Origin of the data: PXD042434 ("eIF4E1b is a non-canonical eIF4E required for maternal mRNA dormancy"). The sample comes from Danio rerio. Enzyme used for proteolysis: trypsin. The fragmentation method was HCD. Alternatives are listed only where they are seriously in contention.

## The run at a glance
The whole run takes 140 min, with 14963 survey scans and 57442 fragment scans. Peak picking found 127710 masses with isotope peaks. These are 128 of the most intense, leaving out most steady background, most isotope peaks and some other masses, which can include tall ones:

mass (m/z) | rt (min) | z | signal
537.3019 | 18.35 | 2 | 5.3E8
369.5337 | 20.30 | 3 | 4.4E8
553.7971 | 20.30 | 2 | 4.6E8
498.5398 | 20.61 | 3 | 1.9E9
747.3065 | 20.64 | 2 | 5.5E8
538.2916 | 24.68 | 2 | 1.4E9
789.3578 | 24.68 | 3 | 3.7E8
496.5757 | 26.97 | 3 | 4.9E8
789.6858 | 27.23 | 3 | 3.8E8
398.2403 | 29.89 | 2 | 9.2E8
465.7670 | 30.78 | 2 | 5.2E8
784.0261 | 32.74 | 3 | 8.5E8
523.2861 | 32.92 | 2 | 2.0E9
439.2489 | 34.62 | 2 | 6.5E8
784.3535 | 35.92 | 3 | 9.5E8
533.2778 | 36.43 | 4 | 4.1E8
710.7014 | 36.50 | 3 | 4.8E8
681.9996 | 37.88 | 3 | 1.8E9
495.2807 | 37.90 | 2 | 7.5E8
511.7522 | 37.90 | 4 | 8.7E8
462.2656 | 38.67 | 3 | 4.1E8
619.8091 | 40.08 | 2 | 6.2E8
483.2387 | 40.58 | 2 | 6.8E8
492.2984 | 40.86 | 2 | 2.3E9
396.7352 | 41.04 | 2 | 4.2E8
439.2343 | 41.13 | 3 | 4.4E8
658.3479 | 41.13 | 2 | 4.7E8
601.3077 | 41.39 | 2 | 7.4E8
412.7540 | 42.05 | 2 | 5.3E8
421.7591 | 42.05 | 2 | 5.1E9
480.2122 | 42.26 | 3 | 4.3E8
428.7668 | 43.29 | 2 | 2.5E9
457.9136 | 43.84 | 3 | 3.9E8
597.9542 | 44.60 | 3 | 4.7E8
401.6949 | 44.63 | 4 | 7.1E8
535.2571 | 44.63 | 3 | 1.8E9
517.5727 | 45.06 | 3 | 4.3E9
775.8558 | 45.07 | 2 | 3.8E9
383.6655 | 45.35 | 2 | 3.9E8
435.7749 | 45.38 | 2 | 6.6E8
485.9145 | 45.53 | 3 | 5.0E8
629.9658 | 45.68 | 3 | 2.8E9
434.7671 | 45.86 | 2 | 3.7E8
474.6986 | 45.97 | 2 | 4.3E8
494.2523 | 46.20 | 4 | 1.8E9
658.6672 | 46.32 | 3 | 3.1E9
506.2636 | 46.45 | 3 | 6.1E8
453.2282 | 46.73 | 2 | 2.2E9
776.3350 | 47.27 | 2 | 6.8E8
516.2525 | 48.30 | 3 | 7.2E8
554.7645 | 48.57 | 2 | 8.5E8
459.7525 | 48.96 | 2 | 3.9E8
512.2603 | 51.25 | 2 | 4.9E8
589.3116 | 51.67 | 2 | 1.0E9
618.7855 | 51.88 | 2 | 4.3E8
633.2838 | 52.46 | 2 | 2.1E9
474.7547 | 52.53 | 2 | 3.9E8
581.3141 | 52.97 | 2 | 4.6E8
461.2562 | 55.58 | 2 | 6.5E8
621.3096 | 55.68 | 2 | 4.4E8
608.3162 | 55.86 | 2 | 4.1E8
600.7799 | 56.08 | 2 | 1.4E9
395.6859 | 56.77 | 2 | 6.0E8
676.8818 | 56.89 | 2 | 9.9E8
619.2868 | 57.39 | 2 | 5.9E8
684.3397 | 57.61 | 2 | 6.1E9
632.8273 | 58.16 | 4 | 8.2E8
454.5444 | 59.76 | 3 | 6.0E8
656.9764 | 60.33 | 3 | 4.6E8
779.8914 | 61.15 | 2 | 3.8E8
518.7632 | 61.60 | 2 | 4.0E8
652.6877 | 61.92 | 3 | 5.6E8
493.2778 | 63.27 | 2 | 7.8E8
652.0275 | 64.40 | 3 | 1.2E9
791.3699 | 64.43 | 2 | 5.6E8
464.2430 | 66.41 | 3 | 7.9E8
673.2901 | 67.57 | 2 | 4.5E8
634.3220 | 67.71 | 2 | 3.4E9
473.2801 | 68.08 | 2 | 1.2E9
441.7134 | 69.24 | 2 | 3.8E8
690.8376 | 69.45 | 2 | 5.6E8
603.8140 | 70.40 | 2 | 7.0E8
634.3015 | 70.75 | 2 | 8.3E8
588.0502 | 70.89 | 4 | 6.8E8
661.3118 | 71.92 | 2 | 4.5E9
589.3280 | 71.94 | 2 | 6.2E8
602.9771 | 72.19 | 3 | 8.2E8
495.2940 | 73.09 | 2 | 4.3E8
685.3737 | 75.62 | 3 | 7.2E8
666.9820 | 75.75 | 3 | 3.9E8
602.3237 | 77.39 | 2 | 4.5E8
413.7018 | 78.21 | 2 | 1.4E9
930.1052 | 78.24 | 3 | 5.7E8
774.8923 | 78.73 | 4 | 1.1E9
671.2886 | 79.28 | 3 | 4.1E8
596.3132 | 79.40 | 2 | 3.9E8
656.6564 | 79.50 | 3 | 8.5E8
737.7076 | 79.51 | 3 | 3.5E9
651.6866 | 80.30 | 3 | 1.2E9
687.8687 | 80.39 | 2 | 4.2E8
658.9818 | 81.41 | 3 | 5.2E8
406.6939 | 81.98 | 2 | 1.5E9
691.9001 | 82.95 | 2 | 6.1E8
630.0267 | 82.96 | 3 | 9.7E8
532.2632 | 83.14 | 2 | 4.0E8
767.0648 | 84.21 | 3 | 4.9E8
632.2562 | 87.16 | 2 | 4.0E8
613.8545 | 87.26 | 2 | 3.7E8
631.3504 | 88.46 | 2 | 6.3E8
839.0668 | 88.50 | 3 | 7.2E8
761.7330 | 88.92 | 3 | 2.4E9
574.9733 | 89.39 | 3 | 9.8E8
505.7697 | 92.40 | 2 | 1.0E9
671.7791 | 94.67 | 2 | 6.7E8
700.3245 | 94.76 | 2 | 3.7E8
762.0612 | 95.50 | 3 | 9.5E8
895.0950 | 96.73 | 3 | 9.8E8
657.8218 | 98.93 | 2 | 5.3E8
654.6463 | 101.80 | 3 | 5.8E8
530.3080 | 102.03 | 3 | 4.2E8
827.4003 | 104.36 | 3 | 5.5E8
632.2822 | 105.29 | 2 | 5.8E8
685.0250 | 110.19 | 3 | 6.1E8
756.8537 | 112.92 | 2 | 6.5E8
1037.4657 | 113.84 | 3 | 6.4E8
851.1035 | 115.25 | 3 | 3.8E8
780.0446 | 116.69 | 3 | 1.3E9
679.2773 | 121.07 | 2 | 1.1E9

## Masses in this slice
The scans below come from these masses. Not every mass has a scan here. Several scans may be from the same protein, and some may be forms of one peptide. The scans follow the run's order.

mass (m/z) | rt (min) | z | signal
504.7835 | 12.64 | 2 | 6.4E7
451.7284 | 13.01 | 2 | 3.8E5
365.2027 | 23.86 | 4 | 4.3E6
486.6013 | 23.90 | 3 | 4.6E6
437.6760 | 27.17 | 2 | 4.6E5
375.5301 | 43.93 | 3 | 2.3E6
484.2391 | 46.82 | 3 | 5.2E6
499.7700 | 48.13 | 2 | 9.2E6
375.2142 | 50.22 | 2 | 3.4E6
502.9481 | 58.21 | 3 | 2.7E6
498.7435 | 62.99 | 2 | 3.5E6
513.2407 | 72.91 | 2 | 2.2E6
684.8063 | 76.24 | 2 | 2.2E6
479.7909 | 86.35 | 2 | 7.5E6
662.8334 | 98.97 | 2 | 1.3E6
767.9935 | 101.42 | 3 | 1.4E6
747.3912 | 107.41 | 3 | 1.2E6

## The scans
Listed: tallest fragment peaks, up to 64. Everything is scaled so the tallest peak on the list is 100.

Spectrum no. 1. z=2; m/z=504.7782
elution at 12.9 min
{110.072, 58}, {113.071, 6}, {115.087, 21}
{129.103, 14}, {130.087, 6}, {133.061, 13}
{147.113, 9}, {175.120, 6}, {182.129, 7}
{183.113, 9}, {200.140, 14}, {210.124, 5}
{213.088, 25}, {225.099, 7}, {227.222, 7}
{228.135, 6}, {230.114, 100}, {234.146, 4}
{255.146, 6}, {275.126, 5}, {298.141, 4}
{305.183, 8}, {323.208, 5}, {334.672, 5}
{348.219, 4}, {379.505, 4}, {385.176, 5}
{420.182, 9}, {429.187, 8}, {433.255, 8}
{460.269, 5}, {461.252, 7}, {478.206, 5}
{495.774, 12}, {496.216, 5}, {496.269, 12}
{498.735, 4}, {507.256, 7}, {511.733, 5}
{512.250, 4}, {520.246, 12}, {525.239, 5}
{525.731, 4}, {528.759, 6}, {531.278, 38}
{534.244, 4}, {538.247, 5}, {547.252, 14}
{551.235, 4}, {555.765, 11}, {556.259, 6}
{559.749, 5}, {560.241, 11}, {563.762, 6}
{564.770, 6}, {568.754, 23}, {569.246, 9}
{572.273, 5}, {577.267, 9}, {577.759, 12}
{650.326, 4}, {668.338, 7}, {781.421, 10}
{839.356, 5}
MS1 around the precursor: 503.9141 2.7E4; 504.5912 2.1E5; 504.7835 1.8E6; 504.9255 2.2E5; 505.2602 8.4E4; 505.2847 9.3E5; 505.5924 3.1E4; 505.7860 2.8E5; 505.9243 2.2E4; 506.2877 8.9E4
Matches:
1. QVLHPEASK - 0.99
From: Epithelial splicing regulatory protein 2 (esrp2, Q7ZVR8)
Fragment ions:
m/z 110.07: H immonium
m/z 129.10: y1-H2O
m/z 130.09: y1-NH3
m/z 147.11: y1
m/z 200.14: a2
m/z 210.12: b2-H2O
m/z 228.14: b2
m/z 234.15: y2
m/z 298.14: int. PEA
m/z 305.18: y3
m/z 323.21: b3-H2O
m/z 334.67: y6(2+)
m/z 385.18: int. PEAS
m/z 460.27: b4-H2O
m/z 461.25: b4-NH3
m/z 495.77: prec-H2O(2+)
m/z 496.27: prec-NH3(2+)
m/z 531.28: y5
m/z 650.33: y6-H2O
m/z 668.34: y6
m/z 781.42: y7

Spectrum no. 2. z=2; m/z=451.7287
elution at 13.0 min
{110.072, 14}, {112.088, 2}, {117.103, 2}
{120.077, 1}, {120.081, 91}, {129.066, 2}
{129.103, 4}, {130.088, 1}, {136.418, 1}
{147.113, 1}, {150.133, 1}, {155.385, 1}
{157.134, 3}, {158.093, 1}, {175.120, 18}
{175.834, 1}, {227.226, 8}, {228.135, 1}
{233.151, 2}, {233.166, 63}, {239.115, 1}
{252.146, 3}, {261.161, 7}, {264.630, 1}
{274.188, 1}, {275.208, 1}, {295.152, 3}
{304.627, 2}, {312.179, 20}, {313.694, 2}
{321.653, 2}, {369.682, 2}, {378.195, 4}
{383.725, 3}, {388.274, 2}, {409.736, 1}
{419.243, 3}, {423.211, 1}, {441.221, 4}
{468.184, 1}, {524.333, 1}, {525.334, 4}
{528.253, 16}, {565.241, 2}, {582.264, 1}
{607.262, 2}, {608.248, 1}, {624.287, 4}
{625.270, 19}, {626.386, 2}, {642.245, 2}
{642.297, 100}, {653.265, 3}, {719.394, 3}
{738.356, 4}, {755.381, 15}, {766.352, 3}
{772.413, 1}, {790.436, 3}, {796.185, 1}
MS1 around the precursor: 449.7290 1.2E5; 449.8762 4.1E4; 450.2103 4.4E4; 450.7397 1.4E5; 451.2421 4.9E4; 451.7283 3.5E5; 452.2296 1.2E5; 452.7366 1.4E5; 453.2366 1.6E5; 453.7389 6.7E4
Matches:
1. FINSEHR - 0.95
From: Epithelial splicing regulatory protein 2 (esrp2, Q7ZVR8)
Fragment ions:
m/z 110.07: H immonium
m/z 112.09: R-NH3 immonium
m/z 120.08: F immonium
m/z 158.09: y1-NH3
m/z 175.12: y1
m/z 228.14: int. IN
m/z 233.17: a2
m/z 261.16: b2
m/z 264.63: y4(2+)
m/z 295.15: y2-NH3
m/z 312.18: y2
m/z 321.65: y5(2+)
m/z 369.68: y6-NH3(2+)
m/z 378.20: y6(2+)
m/z 423.21: y3-H2O
m/z 441.22: y3
m/z 468.18: int. NSEH
m/z 528.25: y4
m/z 624.29: y5-H2O
m/z 625.27: y5-NH3
m/z 642.30: y5
m/z 738.36: y6-NH3
m/z 755.38: y6

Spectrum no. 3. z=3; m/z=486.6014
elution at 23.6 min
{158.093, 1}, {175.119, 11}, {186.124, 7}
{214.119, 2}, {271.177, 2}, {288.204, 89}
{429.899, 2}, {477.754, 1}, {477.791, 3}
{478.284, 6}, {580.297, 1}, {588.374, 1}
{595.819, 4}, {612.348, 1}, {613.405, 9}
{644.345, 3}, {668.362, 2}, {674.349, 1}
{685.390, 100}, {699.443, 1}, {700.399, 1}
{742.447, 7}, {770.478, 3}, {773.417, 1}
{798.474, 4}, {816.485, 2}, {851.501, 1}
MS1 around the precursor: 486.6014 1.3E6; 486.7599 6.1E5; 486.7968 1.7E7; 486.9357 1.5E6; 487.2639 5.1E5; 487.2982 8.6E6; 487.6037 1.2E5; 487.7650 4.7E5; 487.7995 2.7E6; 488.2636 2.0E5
Matches:
1. VAPPGLSHSPRPDK - 0.60
From: Sodium/potassium-transporting ATPase subunit beta (atp1b1a, Q6NYH5), if the peptide is right
Fragment ions:
m/z 429.90: y12(3+)
m/z 595.82: y11(2+)
m/z 612.35: y5
m/z 644.35: y12(2+)

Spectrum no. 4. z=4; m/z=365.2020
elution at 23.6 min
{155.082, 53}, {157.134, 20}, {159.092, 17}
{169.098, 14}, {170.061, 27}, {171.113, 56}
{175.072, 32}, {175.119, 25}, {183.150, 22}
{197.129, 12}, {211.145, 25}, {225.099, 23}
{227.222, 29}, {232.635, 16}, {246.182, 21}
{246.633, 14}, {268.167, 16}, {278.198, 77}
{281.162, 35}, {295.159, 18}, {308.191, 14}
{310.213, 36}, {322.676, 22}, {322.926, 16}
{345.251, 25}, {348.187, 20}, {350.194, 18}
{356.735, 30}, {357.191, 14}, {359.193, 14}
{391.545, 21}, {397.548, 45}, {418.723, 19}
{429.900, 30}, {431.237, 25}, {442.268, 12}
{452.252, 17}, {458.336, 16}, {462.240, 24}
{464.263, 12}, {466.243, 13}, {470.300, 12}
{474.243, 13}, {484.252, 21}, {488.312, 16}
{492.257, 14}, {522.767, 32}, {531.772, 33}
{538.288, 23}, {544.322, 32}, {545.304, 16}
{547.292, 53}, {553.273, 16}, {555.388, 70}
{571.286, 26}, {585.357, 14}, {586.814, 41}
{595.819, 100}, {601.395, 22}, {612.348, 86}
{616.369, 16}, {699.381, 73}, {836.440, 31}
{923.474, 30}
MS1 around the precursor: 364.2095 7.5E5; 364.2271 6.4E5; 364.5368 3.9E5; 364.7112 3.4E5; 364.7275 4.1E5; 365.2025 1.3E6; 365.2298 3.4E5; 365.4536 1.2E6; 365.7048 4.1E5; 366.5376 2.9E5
Matches:
1. VAPPGLSHSPRPDK - 0.99
From: Sodium/potassium-transporting ATPase subunit beta (atp1b1a, Q6NYH5)
Fragment ions:
m/z 171.11: b2
m/z 268.17: b3
m/z 322.68: y12(4+)
m/z 322.93: y12(4+) isotope
m/z 350.19: y6(2+)
m/z 359.19: y3
m/z 397.55: y11(3+)
m/z 418.72: y7(2+)
m/z 429.90: y12(3+)
m/z 452.25: int. PPGLS
m/z 462.24: y8(2+)
m/z 466.24: int. PRPD
m/z 492.26: int. PGLSH
m/z 538.29: y10-H2O(2+)
m/z 547.29: y10(2+)
m/z 586.81: y11-H2O(2+)
m/z 595.82: y11(2+)
m/z 612.35: y5
m/z 699.38: y6
m/z 836.44: y7
m/z 923.47: y8

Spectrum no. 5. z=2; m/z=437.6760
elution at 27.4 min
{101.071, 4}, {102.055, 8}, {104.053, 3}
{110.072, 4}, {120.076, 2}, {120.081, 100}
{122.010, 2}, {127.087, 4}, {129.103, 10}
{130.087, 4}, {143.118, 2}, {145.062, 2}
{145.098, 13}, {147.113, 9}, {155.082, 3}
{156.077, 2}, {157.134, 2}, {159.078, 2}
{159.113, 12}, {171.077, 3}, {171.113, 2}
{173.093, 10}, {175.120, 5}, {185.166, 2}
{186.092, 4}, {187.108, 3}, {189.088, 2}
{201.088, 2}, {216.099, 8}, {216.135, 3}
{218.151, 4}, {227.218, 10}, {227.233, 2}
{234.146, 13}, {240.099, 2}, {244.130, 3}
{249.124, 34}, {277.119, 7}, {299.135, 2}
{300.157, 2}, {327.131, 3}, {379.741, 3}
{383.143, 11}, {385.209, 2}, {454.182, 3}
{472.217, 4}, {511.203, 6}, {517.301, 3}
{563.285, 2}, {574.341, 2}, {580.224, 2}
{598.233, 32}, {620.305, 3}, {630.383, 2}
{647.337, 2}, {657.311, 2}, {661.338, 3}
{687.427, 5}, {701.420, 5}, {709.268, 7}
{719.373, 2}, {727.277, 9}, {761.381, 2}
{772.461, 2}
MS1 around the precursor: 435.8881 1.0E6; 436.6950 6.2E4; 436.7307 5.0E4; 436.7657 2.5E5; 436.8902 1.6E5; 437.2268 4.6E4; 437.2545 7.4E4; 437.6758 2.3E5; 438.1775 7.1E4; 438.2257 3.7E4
Matches:
1. FESGAC[+45.9877]SK - 0.90
From: Epithelial splicing regulatory protein 2 (esrp2, Q7ZVR8)
Fragment ions:
m/z 102.06: E immonium
m/z 120.08: F immonium
m/z 129.10: y1-H2O
m/z 130.09: y1-NH3
m/z 145.06: int. SG
m/z 147.11: y1
m/z 216.10: int. SGA
m/z 216.14: y2-H2O
m/z 234.15: y2
m/z 249.12: a2
m/z 277.12: b2
m/z 383.14: y3
m/z 454.18: y4
m/z 511.20: y5
m/z 580.22: y6-H2O
m/z 598.23: y6
m/z 709.27: y7-H2O
m/z 727.28: y7

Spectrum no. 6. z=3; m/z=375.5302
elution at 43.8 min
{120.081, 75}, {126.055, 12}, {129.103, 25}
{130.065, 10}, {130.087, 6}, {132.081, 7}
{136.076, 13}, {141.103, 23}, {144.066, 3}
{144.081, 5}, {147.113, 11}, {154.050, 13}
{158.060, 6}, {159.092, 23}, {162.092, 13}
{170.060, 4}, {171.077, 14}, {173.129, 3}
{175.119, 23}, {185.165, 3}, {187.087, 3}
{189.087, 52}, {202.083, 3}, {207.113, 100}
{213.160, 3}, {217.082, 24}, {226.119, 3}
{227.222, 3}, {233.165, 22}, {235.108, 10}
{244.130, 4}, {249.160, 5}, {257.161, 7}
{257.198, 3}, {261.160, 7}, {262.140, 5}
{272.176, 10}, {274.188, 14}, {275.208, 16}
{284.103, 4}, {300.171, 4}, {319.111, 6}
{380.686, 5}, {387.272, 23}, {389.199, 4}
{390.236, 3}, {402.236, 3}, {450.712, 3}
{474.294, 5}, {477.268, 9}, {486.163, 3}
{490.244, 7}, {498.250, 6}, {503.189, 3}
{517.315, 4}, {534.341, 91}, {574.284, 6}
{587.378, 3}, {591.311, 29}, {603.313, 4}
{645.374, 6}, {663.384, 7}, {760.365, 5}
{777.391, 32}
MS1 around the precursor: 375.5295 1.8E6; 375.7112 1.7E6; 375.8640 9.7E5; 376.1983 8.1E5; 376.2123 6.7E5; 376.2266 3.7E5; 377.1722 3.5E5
Matches:
1. SFIWNSDKK - 0.99
From: Sodium/potassium-transporting ATPase subunit beta (atp1b1a, Q6NYH5)
Fragment ions:
m/z 120.08: F immonium
m/z 129.10: y1-H2O
m/z 130.09: y1-NH3
m/z 147.11: y1
m/z 159.09: W immonium
m/z 207.11: a2
m/z 235.11: b2
m/z 257.20: y2-H2O
m/z 275.21: y2
m/z 380.69: y6-NH3(2+)
m/z 389.20: y6(2+)
m/z 390.24: y3
m/z 477.27: y4
m/z 503.19: int. WNSD
m/z 574.28: y5-NH3
m/z 591.31: y5
m/z 760.37: y6-NH3
m/z 777.39: y6

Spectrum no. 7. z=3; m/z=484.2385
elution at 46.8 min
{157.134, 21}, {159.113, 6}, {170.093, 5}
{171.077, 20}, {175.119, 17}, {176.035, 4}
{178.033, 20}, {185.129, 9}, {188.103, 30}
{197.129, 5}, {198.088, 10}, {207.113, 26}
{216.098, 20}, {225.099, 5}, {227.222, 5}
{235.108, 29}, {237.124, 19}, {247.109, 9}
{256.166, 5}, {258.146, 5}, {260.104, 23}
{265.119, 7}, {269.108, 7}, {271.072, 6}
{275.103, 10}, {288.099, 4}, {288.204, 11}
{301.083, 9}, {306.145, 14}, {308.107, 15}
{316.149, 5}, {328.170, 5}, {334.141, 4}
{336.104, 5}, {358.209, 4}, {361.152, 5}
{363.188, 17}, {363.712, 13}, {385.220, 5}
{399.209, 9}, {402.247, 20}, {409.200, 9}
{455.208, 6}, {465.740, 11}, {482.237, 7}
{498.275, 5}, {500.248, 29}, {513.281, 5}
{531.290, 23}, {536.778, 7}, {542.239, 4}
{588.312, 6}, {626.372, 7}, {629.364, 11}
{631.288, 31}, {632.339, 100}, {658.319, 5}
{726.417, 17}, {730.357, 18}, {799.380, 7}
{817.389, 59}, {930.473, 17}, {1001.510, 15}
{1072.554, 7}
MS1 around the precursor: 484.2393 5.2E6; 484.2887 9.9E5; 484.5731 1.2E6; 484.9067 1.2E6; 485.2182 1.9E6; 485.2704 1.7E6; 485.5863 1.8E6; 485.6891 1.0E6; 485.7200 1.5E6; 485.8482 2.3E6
Matches:
1. NTYAALSVMHSEK - 0.99
From: Hemoglobin subunit beta-1 (ba1, Q90486) (or a close relative)
Fragment ions:
m/z 188.10: a2
m/z 198.09: b2-H2O
m/z 216.10: b2
m/z 256.17: int. AAL
m/z 258.15: y2-H2O
m/z 306.15: int. YAA
m/z 316.15: y5(2+)
m/z 361.15: b3-H2O
m/z 363.19: y3
m/z 409.20: y7(2+)
m/z 455.21: int. SVMH
m/z 465.74: y8(2+)
m/z 482.24: y4-H2O
m/z 500.25: y4
m/z 536.78: y10(2+)
m/z 631.29: y5
m/z 730.36: y6
m/z 799.38: y7-H2O
m/z 817.39: y7
m/z 930.47: y8
m/z 1001.51: y9
m/z 1072.55: y10

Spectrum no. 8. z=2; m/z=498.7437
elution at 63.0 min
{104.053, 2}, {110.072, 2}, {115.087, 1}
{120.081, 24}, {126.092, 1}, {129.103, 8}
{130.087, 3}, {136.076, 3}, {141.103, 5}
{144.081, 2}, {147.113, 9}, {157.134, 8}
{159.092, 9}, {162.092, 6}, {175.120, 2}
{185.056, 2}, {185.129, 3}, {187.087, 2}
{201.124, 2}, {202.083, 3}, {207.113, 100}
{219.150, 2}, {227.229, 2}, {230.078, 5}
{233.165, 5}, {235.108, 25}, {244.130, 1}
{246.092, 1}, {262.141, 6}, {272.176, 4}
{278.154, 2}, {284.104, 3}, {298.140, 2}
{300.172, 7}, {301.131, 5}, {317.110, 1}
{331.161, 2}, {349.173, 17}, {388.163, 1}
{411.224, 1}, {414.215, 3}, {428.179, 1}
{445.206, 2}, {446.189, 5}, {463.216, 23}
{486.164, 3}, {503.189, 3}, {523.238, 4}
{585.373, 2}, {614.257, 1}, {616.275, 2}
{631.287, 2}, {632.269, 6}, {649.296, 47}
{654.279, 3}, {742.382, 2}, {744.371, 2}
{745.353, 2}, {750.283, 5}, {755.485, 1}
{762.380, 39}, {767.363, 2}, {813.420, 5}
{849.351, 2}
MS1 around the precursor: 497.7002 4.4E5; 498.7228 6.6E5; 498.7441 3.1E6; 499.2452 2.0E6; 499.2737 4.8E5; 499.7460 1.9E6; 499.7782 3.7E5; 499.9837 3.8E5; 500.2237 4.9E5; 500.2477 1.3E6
Compared with scan 6, this peptide measures about 128.10 Da lighter. Shared peaks include that scan's b2 and y1. Moved by the same mass: that scan's y3 to 262.14 (y2 here), y4 to 349.17 (y3 here), y5 to 463.22 (y4 here), y6 to 649.30 (y5 here).
Matches:
1. SFIWNSDK - 0.99
From: Sodium/potassium-transporting ATPase subunit beta (atp1b1a, Q6NYH5)
Fragment ions:
m/z 120.08: F immonium
m/z 129.10: y1-H2O
m/z 130.09: y1-NH3
m/z 147.11: y1
m/z 159.09: W immonium
m/z 202.08: int. NS
m/z 207.11: a2
m/z 235.11: b2
m/z 244.13: y2-H2O
m/z 262.14: y2
m/z 272.18: int. IW-CO
m/z 300.17: int. IW
m/z 301.13: int. WN
m/z 317.11: int. NSD
m/z 331.16: y3-H2O
m/z 349.17: y3
m/z 388.16: int. WNS
m/z 414.22: int. IWN
m/z 445.21: y4-H2O
m/z 446.19: y4-NH3
m/z 463.22: y4
m/z 503.19: int. WNSD
m/z 631.29: b5-NH3
m/z 632.27: y5-NH3
m/z 649.30: y5
m/z 744.37: y6-H2O
m/z 745.35: y6-NH3
m/z 762.38: y6

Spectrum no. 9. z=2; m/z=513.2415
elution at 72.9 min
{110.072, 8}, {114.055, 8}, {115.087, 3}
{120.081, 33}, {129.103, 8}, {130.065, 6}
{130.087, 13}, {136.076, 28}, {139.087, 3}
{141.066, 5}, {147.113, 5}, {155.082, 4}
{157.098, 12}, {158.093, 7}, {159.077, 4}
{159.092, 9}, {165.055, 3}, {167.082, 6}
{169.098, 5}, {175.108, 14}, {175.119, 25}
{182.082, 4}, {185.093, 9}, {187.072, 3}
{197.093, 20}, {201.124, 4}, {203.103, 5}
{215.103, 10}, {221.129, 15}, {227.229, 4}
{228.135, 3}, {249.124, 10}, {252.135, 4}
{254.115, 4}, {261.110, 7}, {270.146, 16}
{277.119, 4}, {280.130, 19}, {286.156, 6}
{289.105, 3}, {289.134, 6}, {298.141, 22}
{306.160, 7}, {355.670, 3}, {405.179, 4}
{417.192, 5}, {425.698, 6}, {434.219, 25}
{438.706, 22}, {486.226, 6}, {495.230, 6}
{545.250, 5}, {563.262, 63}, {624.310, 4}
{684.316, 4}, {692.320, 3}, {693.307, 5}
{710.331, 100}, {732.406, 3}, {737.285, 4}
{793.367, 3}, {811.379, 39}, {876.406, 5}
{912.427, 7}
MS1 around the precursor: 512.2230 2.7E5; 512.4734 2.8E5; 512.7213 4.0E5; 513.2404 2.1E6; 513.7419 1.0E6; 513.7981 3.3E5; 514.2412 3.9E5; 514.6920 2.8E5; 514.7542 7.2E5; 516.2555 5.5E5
Matches:
1. (+42.01)-ATTFEQMR - 0.99
From: Eukaryotic translation initiation factor 3 subunit K (eif3k, Q567V6)
Fragment ions:
m/z 114.06: b1
m/z 120.08: F immonium
m/z 158.09: y1-NH3
m/z 175.11: int. TT-CO
m/z 175.12: y1
m/z 185.09: int. TT-H2O
m/z 197.09: b2-H2O
m/z 203.10: int. TT
m/z 215.10: b2
m/z 221.13: int. TF-CO
m/z 249.12: int. TF
m/z 277.12: int. FE
m/z 289.13: y2-NH3
m/z 298.14: b3-H2O
m/z 306.16: y2
m/z 355.67: y5(2+)
m/z 405.18: int. FEQ
m/z 417.19: y3-NH3
m/z 434.22: y3
m/z 545.25: y4-H2O
m/z 563.26: y4
m/z 692.32: y5-H2O
m/z 693.31: y5-NH3
m/z 710.33: y5
m/z 793.37: y6-H2O
m/z 811.38: y6
m/z 912.43: y7

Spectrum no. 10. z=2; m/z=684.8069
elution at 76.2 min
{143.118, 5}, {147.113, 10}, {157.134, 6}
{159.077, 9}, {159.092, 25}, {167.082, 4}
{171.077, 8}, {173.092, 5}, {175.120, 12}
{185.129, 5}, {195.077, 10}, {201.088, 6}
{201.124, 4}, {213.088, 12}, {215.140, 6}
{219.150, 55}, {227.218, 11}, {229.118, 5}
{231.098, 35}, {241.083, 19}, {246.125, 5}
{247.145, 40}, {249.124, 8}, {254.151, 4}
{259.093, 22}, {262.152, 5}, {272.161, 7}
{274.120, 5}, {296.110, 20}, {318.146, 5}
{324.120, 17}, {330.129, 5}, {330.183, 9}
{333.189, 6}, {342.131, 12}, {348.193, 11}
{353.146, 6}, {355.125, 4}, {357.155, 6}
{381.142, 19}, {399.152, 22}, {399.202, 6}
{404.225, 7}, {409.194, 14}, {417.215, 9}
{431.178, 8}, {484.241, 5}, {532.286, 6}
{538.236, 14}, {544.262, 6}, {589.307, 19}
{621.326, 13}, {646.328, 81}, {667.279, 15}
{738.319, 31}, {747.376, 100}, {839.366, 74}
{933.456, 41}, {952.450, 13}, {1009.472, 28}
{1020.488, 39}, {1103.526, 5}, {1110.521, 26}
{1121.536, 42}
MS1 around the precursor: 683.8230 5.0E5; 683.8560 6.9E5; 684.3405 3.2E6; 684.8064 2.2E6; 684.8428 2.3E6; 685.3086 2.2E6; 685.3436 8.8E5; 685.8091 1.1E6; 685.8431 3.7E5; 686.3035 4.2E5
Matches:
1. EETGLTAEELC[+45.9877]K - 0.90
From: Epithelial splicing regulatory protein 2 (esrp2, Q7ZVR8)
Fragment ions:
m/z 147.11: y1
m/z 231.10: a2
m/z 241.08: b2-H2O
m/z 254.15: int. TGL-H2O
m/z 259.09: b2
m/z 272.16: int. TGL
m/z 296.11: y2
m/z 330.13: int. AEE
m/z 342.13: b3-H2O
m/z 399.15: b4-H2O
m/z 409.19: y3
m/z 431.18: int. TAEE
m/z 538.24: y4
m/z 667.28: y5
m/z 738.32: y6
m/z 839.37: y7
m/z 952.45: y8
m/z 1009.47: y9
m/z 1110.52: y10
Likely co-fragmented peptide: VFTSWTGGGAAASR [z=2] - y1 175.12, b2 247.15, y2 262.15, y3 333.19, b3 348.19, y4 404.23, y6 532.29, y7 589.31, y8 646.33, y9 747.38, y10 933.46, y11 1020.49, y12 1121.54

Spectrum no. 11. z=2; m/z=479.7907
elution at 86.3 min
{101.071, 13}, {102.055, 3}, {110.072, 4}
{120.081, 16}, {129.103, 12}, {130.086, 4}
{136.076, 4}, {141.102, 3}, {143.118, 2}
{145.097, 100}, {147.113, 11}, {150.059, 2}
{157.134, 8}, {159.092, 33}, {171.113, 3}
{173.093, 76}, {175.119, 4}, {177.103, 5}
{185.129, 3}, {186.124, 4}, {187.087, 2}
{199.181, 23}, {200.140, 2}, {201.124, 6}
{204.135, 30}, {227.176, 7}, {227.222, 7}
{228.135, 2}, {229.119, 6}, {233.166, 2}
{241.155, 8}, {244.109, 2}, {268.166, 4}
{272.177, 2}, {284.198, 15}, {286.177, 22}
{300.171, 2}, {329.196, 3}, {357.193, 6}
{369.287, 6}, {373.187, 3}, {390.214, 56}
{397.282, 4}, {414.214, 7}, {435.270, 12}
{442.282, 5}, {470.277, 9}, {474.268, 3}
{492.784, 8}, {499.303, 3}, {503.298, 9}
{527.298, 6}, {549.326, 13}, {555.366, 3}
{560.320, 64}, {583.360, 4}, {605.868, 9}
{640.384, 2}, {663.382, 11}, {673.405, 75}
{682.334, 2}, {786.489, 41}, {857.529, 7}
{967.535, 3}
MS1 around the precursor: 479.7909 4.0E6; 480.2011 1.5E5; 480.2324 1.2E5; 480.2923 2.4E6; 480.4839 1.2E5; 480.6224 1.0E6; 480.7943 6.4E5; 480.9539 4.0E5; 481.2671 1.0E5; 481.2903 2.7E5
Matches:
1. TAILGLWGK - 0.99
From: Hemoglobin subunit beta-1 (ba1, Q90486) (or a close relative)
Fragment ions:
m/z 129.10: y1-H2O
m/z 130.09: y1-NH3
m/z 143.12: int. LG-CO
m/z 145.10: a2
m/z 147.11: y1
m/z 157.13: int. AI-CO
m/z 159.09: W immonium
m/z 171.11: int. LG
m/z 173.09: b2
m/z 185.13: int. AI
m/z 186.12: y2-H2O
m/z 199.18: int. IL-CO
m/z 204.14: y2
m/z 227.18: int. IL
m/z 244.11: int. WG
m/z 268.17: b3-H2O
m/z 272.18: int. LW-CO
m/z 284.20: int. ILG
m/z 286.18: b3
m/z 300.17: int. LW
m/z 357.19: int. GLW
m/z 373.19: y3-NH3
m/z 390.21: y3
m/z 397.28: int. ILGL
m/z 414.21: int. GLWG
m/z 470.28: int. LGLW
m/z 503.30: y4
m/z 560.32: y5
m/z 673.41: y6
m/z 786.49: y7
m/z 857.53: y8

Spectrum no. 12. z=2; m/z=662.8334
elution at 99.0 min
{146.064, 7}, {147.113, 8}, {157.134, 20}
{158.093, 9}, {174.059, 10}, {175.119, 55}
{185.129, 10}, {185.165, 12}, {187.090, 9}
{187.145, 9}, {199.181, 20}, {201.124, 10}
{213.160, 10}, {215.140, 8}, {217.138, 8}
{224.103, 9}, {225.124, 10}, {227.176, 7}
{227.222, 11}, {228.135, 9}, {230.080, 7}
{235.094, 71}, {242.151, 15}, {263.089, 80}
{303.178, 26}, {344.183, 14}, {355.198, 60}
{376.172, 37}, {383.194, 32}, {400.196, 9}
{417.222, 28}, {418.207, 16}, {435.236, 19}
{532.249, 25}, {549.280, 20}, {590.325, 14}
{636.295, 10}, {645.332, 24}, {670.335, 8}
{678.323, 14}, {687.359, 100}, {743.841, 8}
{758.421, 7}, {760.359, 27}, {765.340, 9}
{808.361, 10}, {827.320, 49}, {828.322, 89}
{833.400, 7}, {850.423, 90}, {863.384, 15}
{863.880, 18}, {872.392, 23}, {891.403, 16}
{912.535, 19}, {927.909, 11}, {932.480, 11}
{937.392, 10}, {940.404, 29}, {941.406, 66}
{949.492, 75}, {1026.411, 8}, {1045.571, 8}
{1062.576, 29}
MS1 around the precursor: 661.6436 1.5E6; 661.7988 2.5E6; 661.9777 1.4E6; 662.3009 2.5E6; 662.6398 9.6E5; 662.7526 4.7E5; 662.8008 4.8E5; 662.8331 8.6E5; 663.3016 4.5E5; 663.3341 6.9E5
Matches:
1. C[+45.9877]LIVYPWTQR - 0.90
From: Hemoglobin subunit beta-1 (ba1, Q90486) (or a close relative)
Fragment ions:
m/z 158.09: y1-NH3
m/z 175.12: y1
m/z 185.17: int. IV-CO
m/z 199.18: int. LI-CO
m/z 213.16: int. IV
m/z 227.18: int. LI
m/z 235.09: a2
m/z 263.09: b2
m/z 303.18: y2
m/z 344.18: y5(2+)
m/z 376.17: b3
m/z 670.34: y5-NH3
m/z 687.36: y5
m/z 833.40: y6-NH3
m/z 850.42: y6
m/z 949.49: y7
m/z 1062.58: y8

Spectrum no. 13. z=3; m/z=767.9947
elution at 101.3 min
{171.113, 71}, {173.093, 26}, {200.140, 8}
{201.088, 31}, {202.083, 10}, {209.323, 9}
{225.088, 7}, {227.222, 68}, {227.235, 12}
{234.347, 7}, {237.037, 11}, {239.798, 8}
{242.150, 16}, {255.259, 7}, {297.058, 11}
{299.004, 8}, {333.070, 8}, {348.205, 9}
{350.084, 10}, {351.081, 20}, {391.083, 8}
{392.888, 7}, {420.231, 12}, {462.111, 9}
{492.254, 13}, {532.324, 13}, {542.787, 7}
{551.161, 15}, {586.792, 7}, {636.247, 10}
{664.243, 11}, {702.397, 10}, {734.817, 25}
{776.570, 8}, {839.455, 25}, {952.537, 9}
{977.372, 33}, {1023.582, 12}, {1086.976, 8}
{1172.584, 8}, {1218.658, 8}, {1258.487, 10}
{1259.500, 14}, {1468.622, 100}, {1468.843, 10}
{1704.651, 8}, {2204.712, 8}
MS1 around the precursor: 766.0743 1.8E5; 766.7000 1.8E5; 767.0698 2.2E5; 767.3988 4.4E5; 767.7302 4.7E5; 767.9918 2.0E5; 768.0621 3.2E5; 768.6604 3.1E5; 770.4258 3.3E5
Matches:
1. AVAEC[+45.9877]SNIPLSGHPIHLAC[+45.9877]C[+45.9877]E - 0.90
From: Epithelial splicing regulatory protein 2 (esrp2, Q7ZVR8)
Fragment ions:
m/z 171.11: b2
m/z 242.15: b3
m/z 297.06: y2
m/z 333.07: int. C[+45.9877]SN-H2O
m/z 348.21: int. HPI
m/z 350.08: int. AEC[+45.9877]
m/z 351.08: int. C[+45.9877]SN
m/z 492.25: int. PLSGH
m/z 532.32: int. PIHLA
m/z 734.82: y13(2+)
m/z 977.37: y8
m/z 1258.49: y11
m/z 1259.50: y11 isotope
m/z 1468.62: y13

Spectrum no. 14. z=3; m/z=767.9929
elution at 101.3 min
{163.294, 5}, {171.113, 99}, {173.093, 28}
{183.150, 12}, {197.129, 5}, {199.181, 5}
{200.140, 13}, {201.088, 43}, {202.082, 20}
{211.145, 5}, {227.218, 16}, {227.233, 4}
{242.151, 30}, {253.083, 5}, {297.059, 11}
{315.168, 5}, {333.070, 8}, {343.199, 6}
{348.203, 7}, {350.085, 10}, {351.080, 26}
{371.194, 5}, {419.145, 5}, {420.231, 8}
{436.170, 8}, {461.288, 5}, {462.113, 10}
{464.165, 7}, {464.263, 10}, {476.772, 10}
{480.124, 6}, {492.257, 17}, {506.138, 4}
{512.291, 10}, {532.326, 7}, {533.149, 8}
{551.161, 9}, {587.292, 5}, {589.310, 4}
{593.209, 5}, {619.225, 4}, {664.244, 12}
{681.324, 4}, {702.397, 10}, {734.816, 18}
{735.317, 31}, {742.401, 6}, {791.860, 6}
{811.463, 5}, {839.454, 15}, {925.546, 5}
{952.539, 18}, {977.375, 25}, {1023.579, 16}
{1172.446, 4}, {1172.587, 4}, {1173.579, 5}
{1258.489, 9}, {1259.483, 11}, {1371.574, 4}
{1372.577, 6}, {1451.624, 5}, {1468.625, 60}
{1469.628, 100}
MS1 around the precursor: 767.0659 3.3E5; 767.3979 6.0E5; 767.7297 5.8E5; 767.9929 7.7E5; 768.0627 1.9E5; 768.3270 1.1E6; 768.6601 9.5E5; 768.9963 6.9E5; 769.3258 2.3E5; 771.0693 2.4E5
The same precursor as scan 13 and at about the same time. Shared peaks include that scan's b2, b3, y2, y8, y11, y13 and y13(2+).
Matches:
1. AVAEC[+45.9877]SNIPLSGHPIHLAC[+45.9877]C[+45.9877]E - 0.90
From: Epithelial splicing regulatory protein 2 (esrp2, Q7ZVR8)
Fragment ions:
m/z 171.11: b2
m/z 242.15: b3
m/z 297.06: y2
m/z 315.17: int. SNI
m/z 333.07: int. C[+45.9877]SN-H2O
m/z 343.20: a4
m/z 348.20: int. HPI
m/z 350.09: int. AEC[+45.9877]
m/z 351.08: int. C[+45.9877]SN
m/z 371.19: b4
m/z 461.29: int. PIHL
m/z 464.17: int. C[+45.9877]SNI
m/z 480.12: int. EC[+45.9877]SN
m/z 492.26: int. PLSGH
m/z 532.33: int. PIHLA
m/z 589.31: int. PLSGHP
m/z 681.32: int. PIHLAC[+45.9877]
m/z 734.82: y13(2+)
m/z 735.32: y13(2+) isotope
m/z 977.38: y8
m/z 1258.49: y11
m/z 1259.48: y11 isotope
m/z 1371.57: y12
m/z 1372.58: y12 isotope
m/z 1468.63: y13
m/z 1469.63: y13 isotope

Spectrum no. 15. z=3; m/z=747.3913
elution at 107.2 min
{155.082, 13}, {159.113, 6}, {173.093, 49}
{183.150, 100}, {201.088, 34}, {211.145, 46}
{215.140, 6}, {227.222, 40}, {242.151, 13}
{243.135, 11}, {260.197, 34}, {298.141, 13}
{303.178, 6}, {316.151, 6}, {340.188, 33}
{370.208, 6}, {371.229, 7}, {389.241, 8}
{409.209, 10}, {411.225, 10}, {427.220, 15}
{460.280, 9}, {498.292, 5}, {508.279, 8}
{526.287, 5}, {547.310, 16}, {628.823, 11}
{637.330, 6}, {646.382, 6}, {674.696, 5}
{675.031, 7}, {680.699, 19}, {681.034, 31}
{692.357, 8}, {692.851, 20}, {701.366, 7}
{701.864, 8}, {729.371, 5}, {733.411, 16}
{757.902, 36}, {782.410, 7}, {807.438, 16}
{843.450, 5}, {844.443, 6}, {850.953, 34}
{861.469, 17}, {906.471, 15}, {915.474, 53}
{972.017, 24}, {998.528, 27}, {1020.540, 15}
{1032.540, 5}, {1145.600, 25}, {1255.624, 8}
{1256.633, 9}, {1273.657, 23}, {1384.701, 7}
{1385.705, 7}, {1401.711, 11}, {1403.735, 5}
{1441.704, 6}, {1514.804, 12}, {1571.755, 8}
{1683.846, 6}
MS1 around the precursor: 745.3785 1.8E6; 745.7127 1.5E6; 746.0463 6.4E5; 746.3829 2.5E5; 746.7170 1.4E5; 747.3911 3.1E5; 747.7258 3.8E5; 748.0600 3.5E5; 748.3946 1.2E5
Matches:
1. AEPLESVLQQFHQSVSAELK - 0.99
From: Epithelial splicing regulatory protein 2 (esrp2, Q7ZVR8)
Fragment ions:
m/z 173.09: a2
m/z 183.15: int. PL-CO
m/z 201.09: b2
m/z 211.15: int. PL
m/z 215.14: int. LE-CO
m/z 242.15: int. LQ
m/z 243.14: int. LE
m/z 260.20: y2
m/z 298.14: b3
m/z 316.15: int. ESV
m/z 340.19: int. EPL
m/z 370.21: int. LQQ
m/z 371.23: y3-H2O
m/z 389.24: y3
m/z 411.23: b4
m/z 427.22: int. PLES
m/z 460.28: y4
m/z 526.29: int. PLESV
m/z 547.31: y5
m/z 628.82: y11-NH3(2+)
m/z 637.33: y11(2+)
m/z 646.38: y6
m/z 680.70: y18(3+)
m/z 681.03: y18(3+) isotope
m/z 692.36: y12-H2O(2+)
m/z 692.85: y12-NH3(2+)
m/z 701.37: y12(2+)
m/z 701.86: y12(2+) isotope
m/z 733.41: y7
m/z 757.90: y13(2+)
m/z 807.44: y14(2+)
m/z 844.44: y8-NH3
m/z 850.95: y15(2+)
m/z 861.47: y8
m/z 906.47: y16-H2O(2+)
m/z 915.47: y16(2+)
m/z 972.02: y17(2+)
m/z 998.53: y9
m/z 1020.54: y18(2+)
m/z 1145.60: y10
m/z 1256.63: y11-NH3
m/z 1273.66: y11
m/z 1384.70: y12-NH3
m/z 1385.71: y12-NH3 isotope
m/z 1401.71: y12
m/z 1514.80: y13

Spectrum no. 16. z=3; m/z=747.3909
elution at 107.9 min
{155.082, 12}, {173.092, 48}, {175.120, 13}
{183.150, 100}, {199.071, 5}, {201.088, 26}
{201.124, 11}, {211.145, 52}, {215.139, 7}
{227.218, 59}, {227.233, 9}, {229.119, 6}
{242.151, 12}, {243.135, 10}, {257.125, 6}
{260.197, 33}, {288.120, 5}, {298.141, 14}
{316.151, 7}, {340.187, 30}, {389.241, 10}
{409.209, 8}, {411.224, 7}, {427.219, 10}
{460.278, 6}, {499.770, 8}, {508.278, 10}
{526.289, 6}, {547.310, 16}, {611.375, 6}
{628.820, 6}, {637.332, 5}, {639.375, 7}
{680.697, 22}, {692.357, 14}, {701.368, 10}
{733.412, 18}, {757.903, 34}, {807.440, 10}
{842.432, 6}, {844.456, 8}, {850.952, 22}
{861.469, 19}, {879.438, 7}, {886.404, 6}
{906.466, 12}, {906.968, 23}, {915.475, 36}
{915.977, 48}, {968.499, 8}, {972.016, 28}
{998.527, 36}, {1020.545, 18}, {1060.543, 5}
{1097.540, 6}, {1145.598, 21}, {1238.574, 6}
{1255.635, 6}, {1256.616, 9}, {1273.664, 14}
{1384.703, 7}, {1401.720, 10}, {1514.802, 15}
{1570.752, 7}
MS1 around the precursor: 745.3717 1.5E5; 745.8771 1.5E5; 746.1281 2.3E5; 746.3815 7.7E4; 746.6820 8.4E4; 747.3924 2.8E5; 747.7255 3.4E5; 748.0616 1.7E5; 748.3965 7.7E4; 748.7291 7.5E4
The same precursor as scan 15. The peaks in common include scan 15's y13, y13(2+), y14(2+), y15(2+), y16(2+), y17(2+), y18(2+) and y18(3+).
Matches:
1. AEPLESVLQQFHQSVSAELK - 0.99
From: Epithelial splicing regulatory protein 2 (esrp2, Q7ZVR8)
Fragment ions:
m/z 173.09: a2
m/z 183.15: int. PL-CO
m/z 201.09: b2
m/z 211.15: int. PL
m/z 215.14: int. LE-CO
m/z 242.15: int. LQ
m/z 243.14: int. LE
m/z 257.13: int. QQ
m/z 260.20: y2
m/z 288.12: int. SAE
m/z 298.14: b3
m/z 316.15: int. ESV
m/z 340.19: int. EPL
m/z 389.24: y3
m/z 411.22: b4
m/z 427.22: int. PLES
m/z 460.28: y4
m/z 499.77: y9(2+)
m/z 526.29: int. PLESV
m/z 547.31: y5
m/z 628.82: y11-NH3(2+)
m/z 637.33: y11(2+)
m/z 639.38: int. PLESVL
m/z 680.70: y18(3+)
m/z 692.36: y12-H2O(2+)
m/z 701.37: y12(2+)
m/z 733.41: y7
m/z 757.90: y13(2+)
m/z 807.44: y14(2+)
m/z 842.43: y15-NH3(2+)
m/z 850.95: y15(2+)
m/z 861.47: y8
m/z 906.47: y16-H2O(2+)
m/z 906.97: y16-NH3(2+)
m/z 915.48: y16(2+)
m/z 915.98: y16(2+) isotope
m/z 972.02: y17(2+)
m/z 998.53: y9
m/z 1020.55: y18(2+)
m/z 1145.60: y10
m/z 1255.64: y11-H2O
m/z 1273.66: y11
m/z 1384.70: y12-NH3
m/z 1401.72: y12
m/z 1514.80: y13

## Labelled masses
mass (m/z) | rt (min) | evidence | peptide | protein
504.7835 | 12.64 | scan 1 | QVLHPEASK | esrp2
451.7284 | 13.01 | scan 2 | FINSEHR | esrp2
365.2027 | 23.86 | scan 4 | VAPPGLSHSPRPDK | atp1b1a
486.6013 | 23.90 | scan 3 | VAPPGLSHSPRPDK (uncertain) | atp1b1a, if the peptide is right
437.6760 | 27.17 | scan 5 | FESGAC[+45.9877]SK | esrp2
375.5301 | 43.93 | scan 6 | SFIWNSDKK | atp1b1a
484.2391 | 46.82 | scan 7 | NTYAALSVMHSEK | ba1 (or a close relative)
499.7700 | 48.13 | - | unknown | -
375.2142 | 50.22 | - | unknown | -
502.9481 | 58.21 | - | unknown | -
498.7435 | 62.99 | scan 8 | SFIWNSDK | atp1b1a
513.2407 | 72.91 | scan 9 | (+42.01)-ATTFEQMR | eif3k
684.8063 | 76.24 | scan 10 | EETGLTAEELC[+45.9877]K | esrp2
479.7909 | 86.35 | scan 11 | TAILGLWGK | ba1 (or a close relative)
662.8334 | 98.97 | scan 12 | C[+45.9877]LIVYPWTQR | ba1 (or a close relative)
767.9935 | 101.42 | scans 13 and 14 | AVAEC[+45.9877]SNIPLSGHPIHLAC[+45.9877]C[+45.9877]E | esrp2
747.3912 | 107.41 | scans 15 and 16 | AEPLESVLQQFHQSVSAELK | esrp2

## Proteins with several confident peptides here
- Scans 1, 2, 5, 10, 13, 14, 15 and 16: 6 peptides of Epithelial splicing regulatory protein 2 (esrp2, Q7ZVR8). These scans cover residues 66-97, 116-124, 209-216, 272-278 and 716-736 of its 736 residues.
- Scans 4, 6 and 8: 3 peptides of Sodium/potassium-transporting ATPase subunit beta (atp1b1a, Q6NYH5). These scans cover residues 13-21 and 71-84 of its 306 residues. Scan 3 may belong here too.
- Scans 7, 11 and 12: 3 peptides of Hemoglobin subunit beta-1 (ba1, Q90486). These scans cover residues 10-18, 32-41 and 84-96 of its 148 residues. Each could also come from a close relative.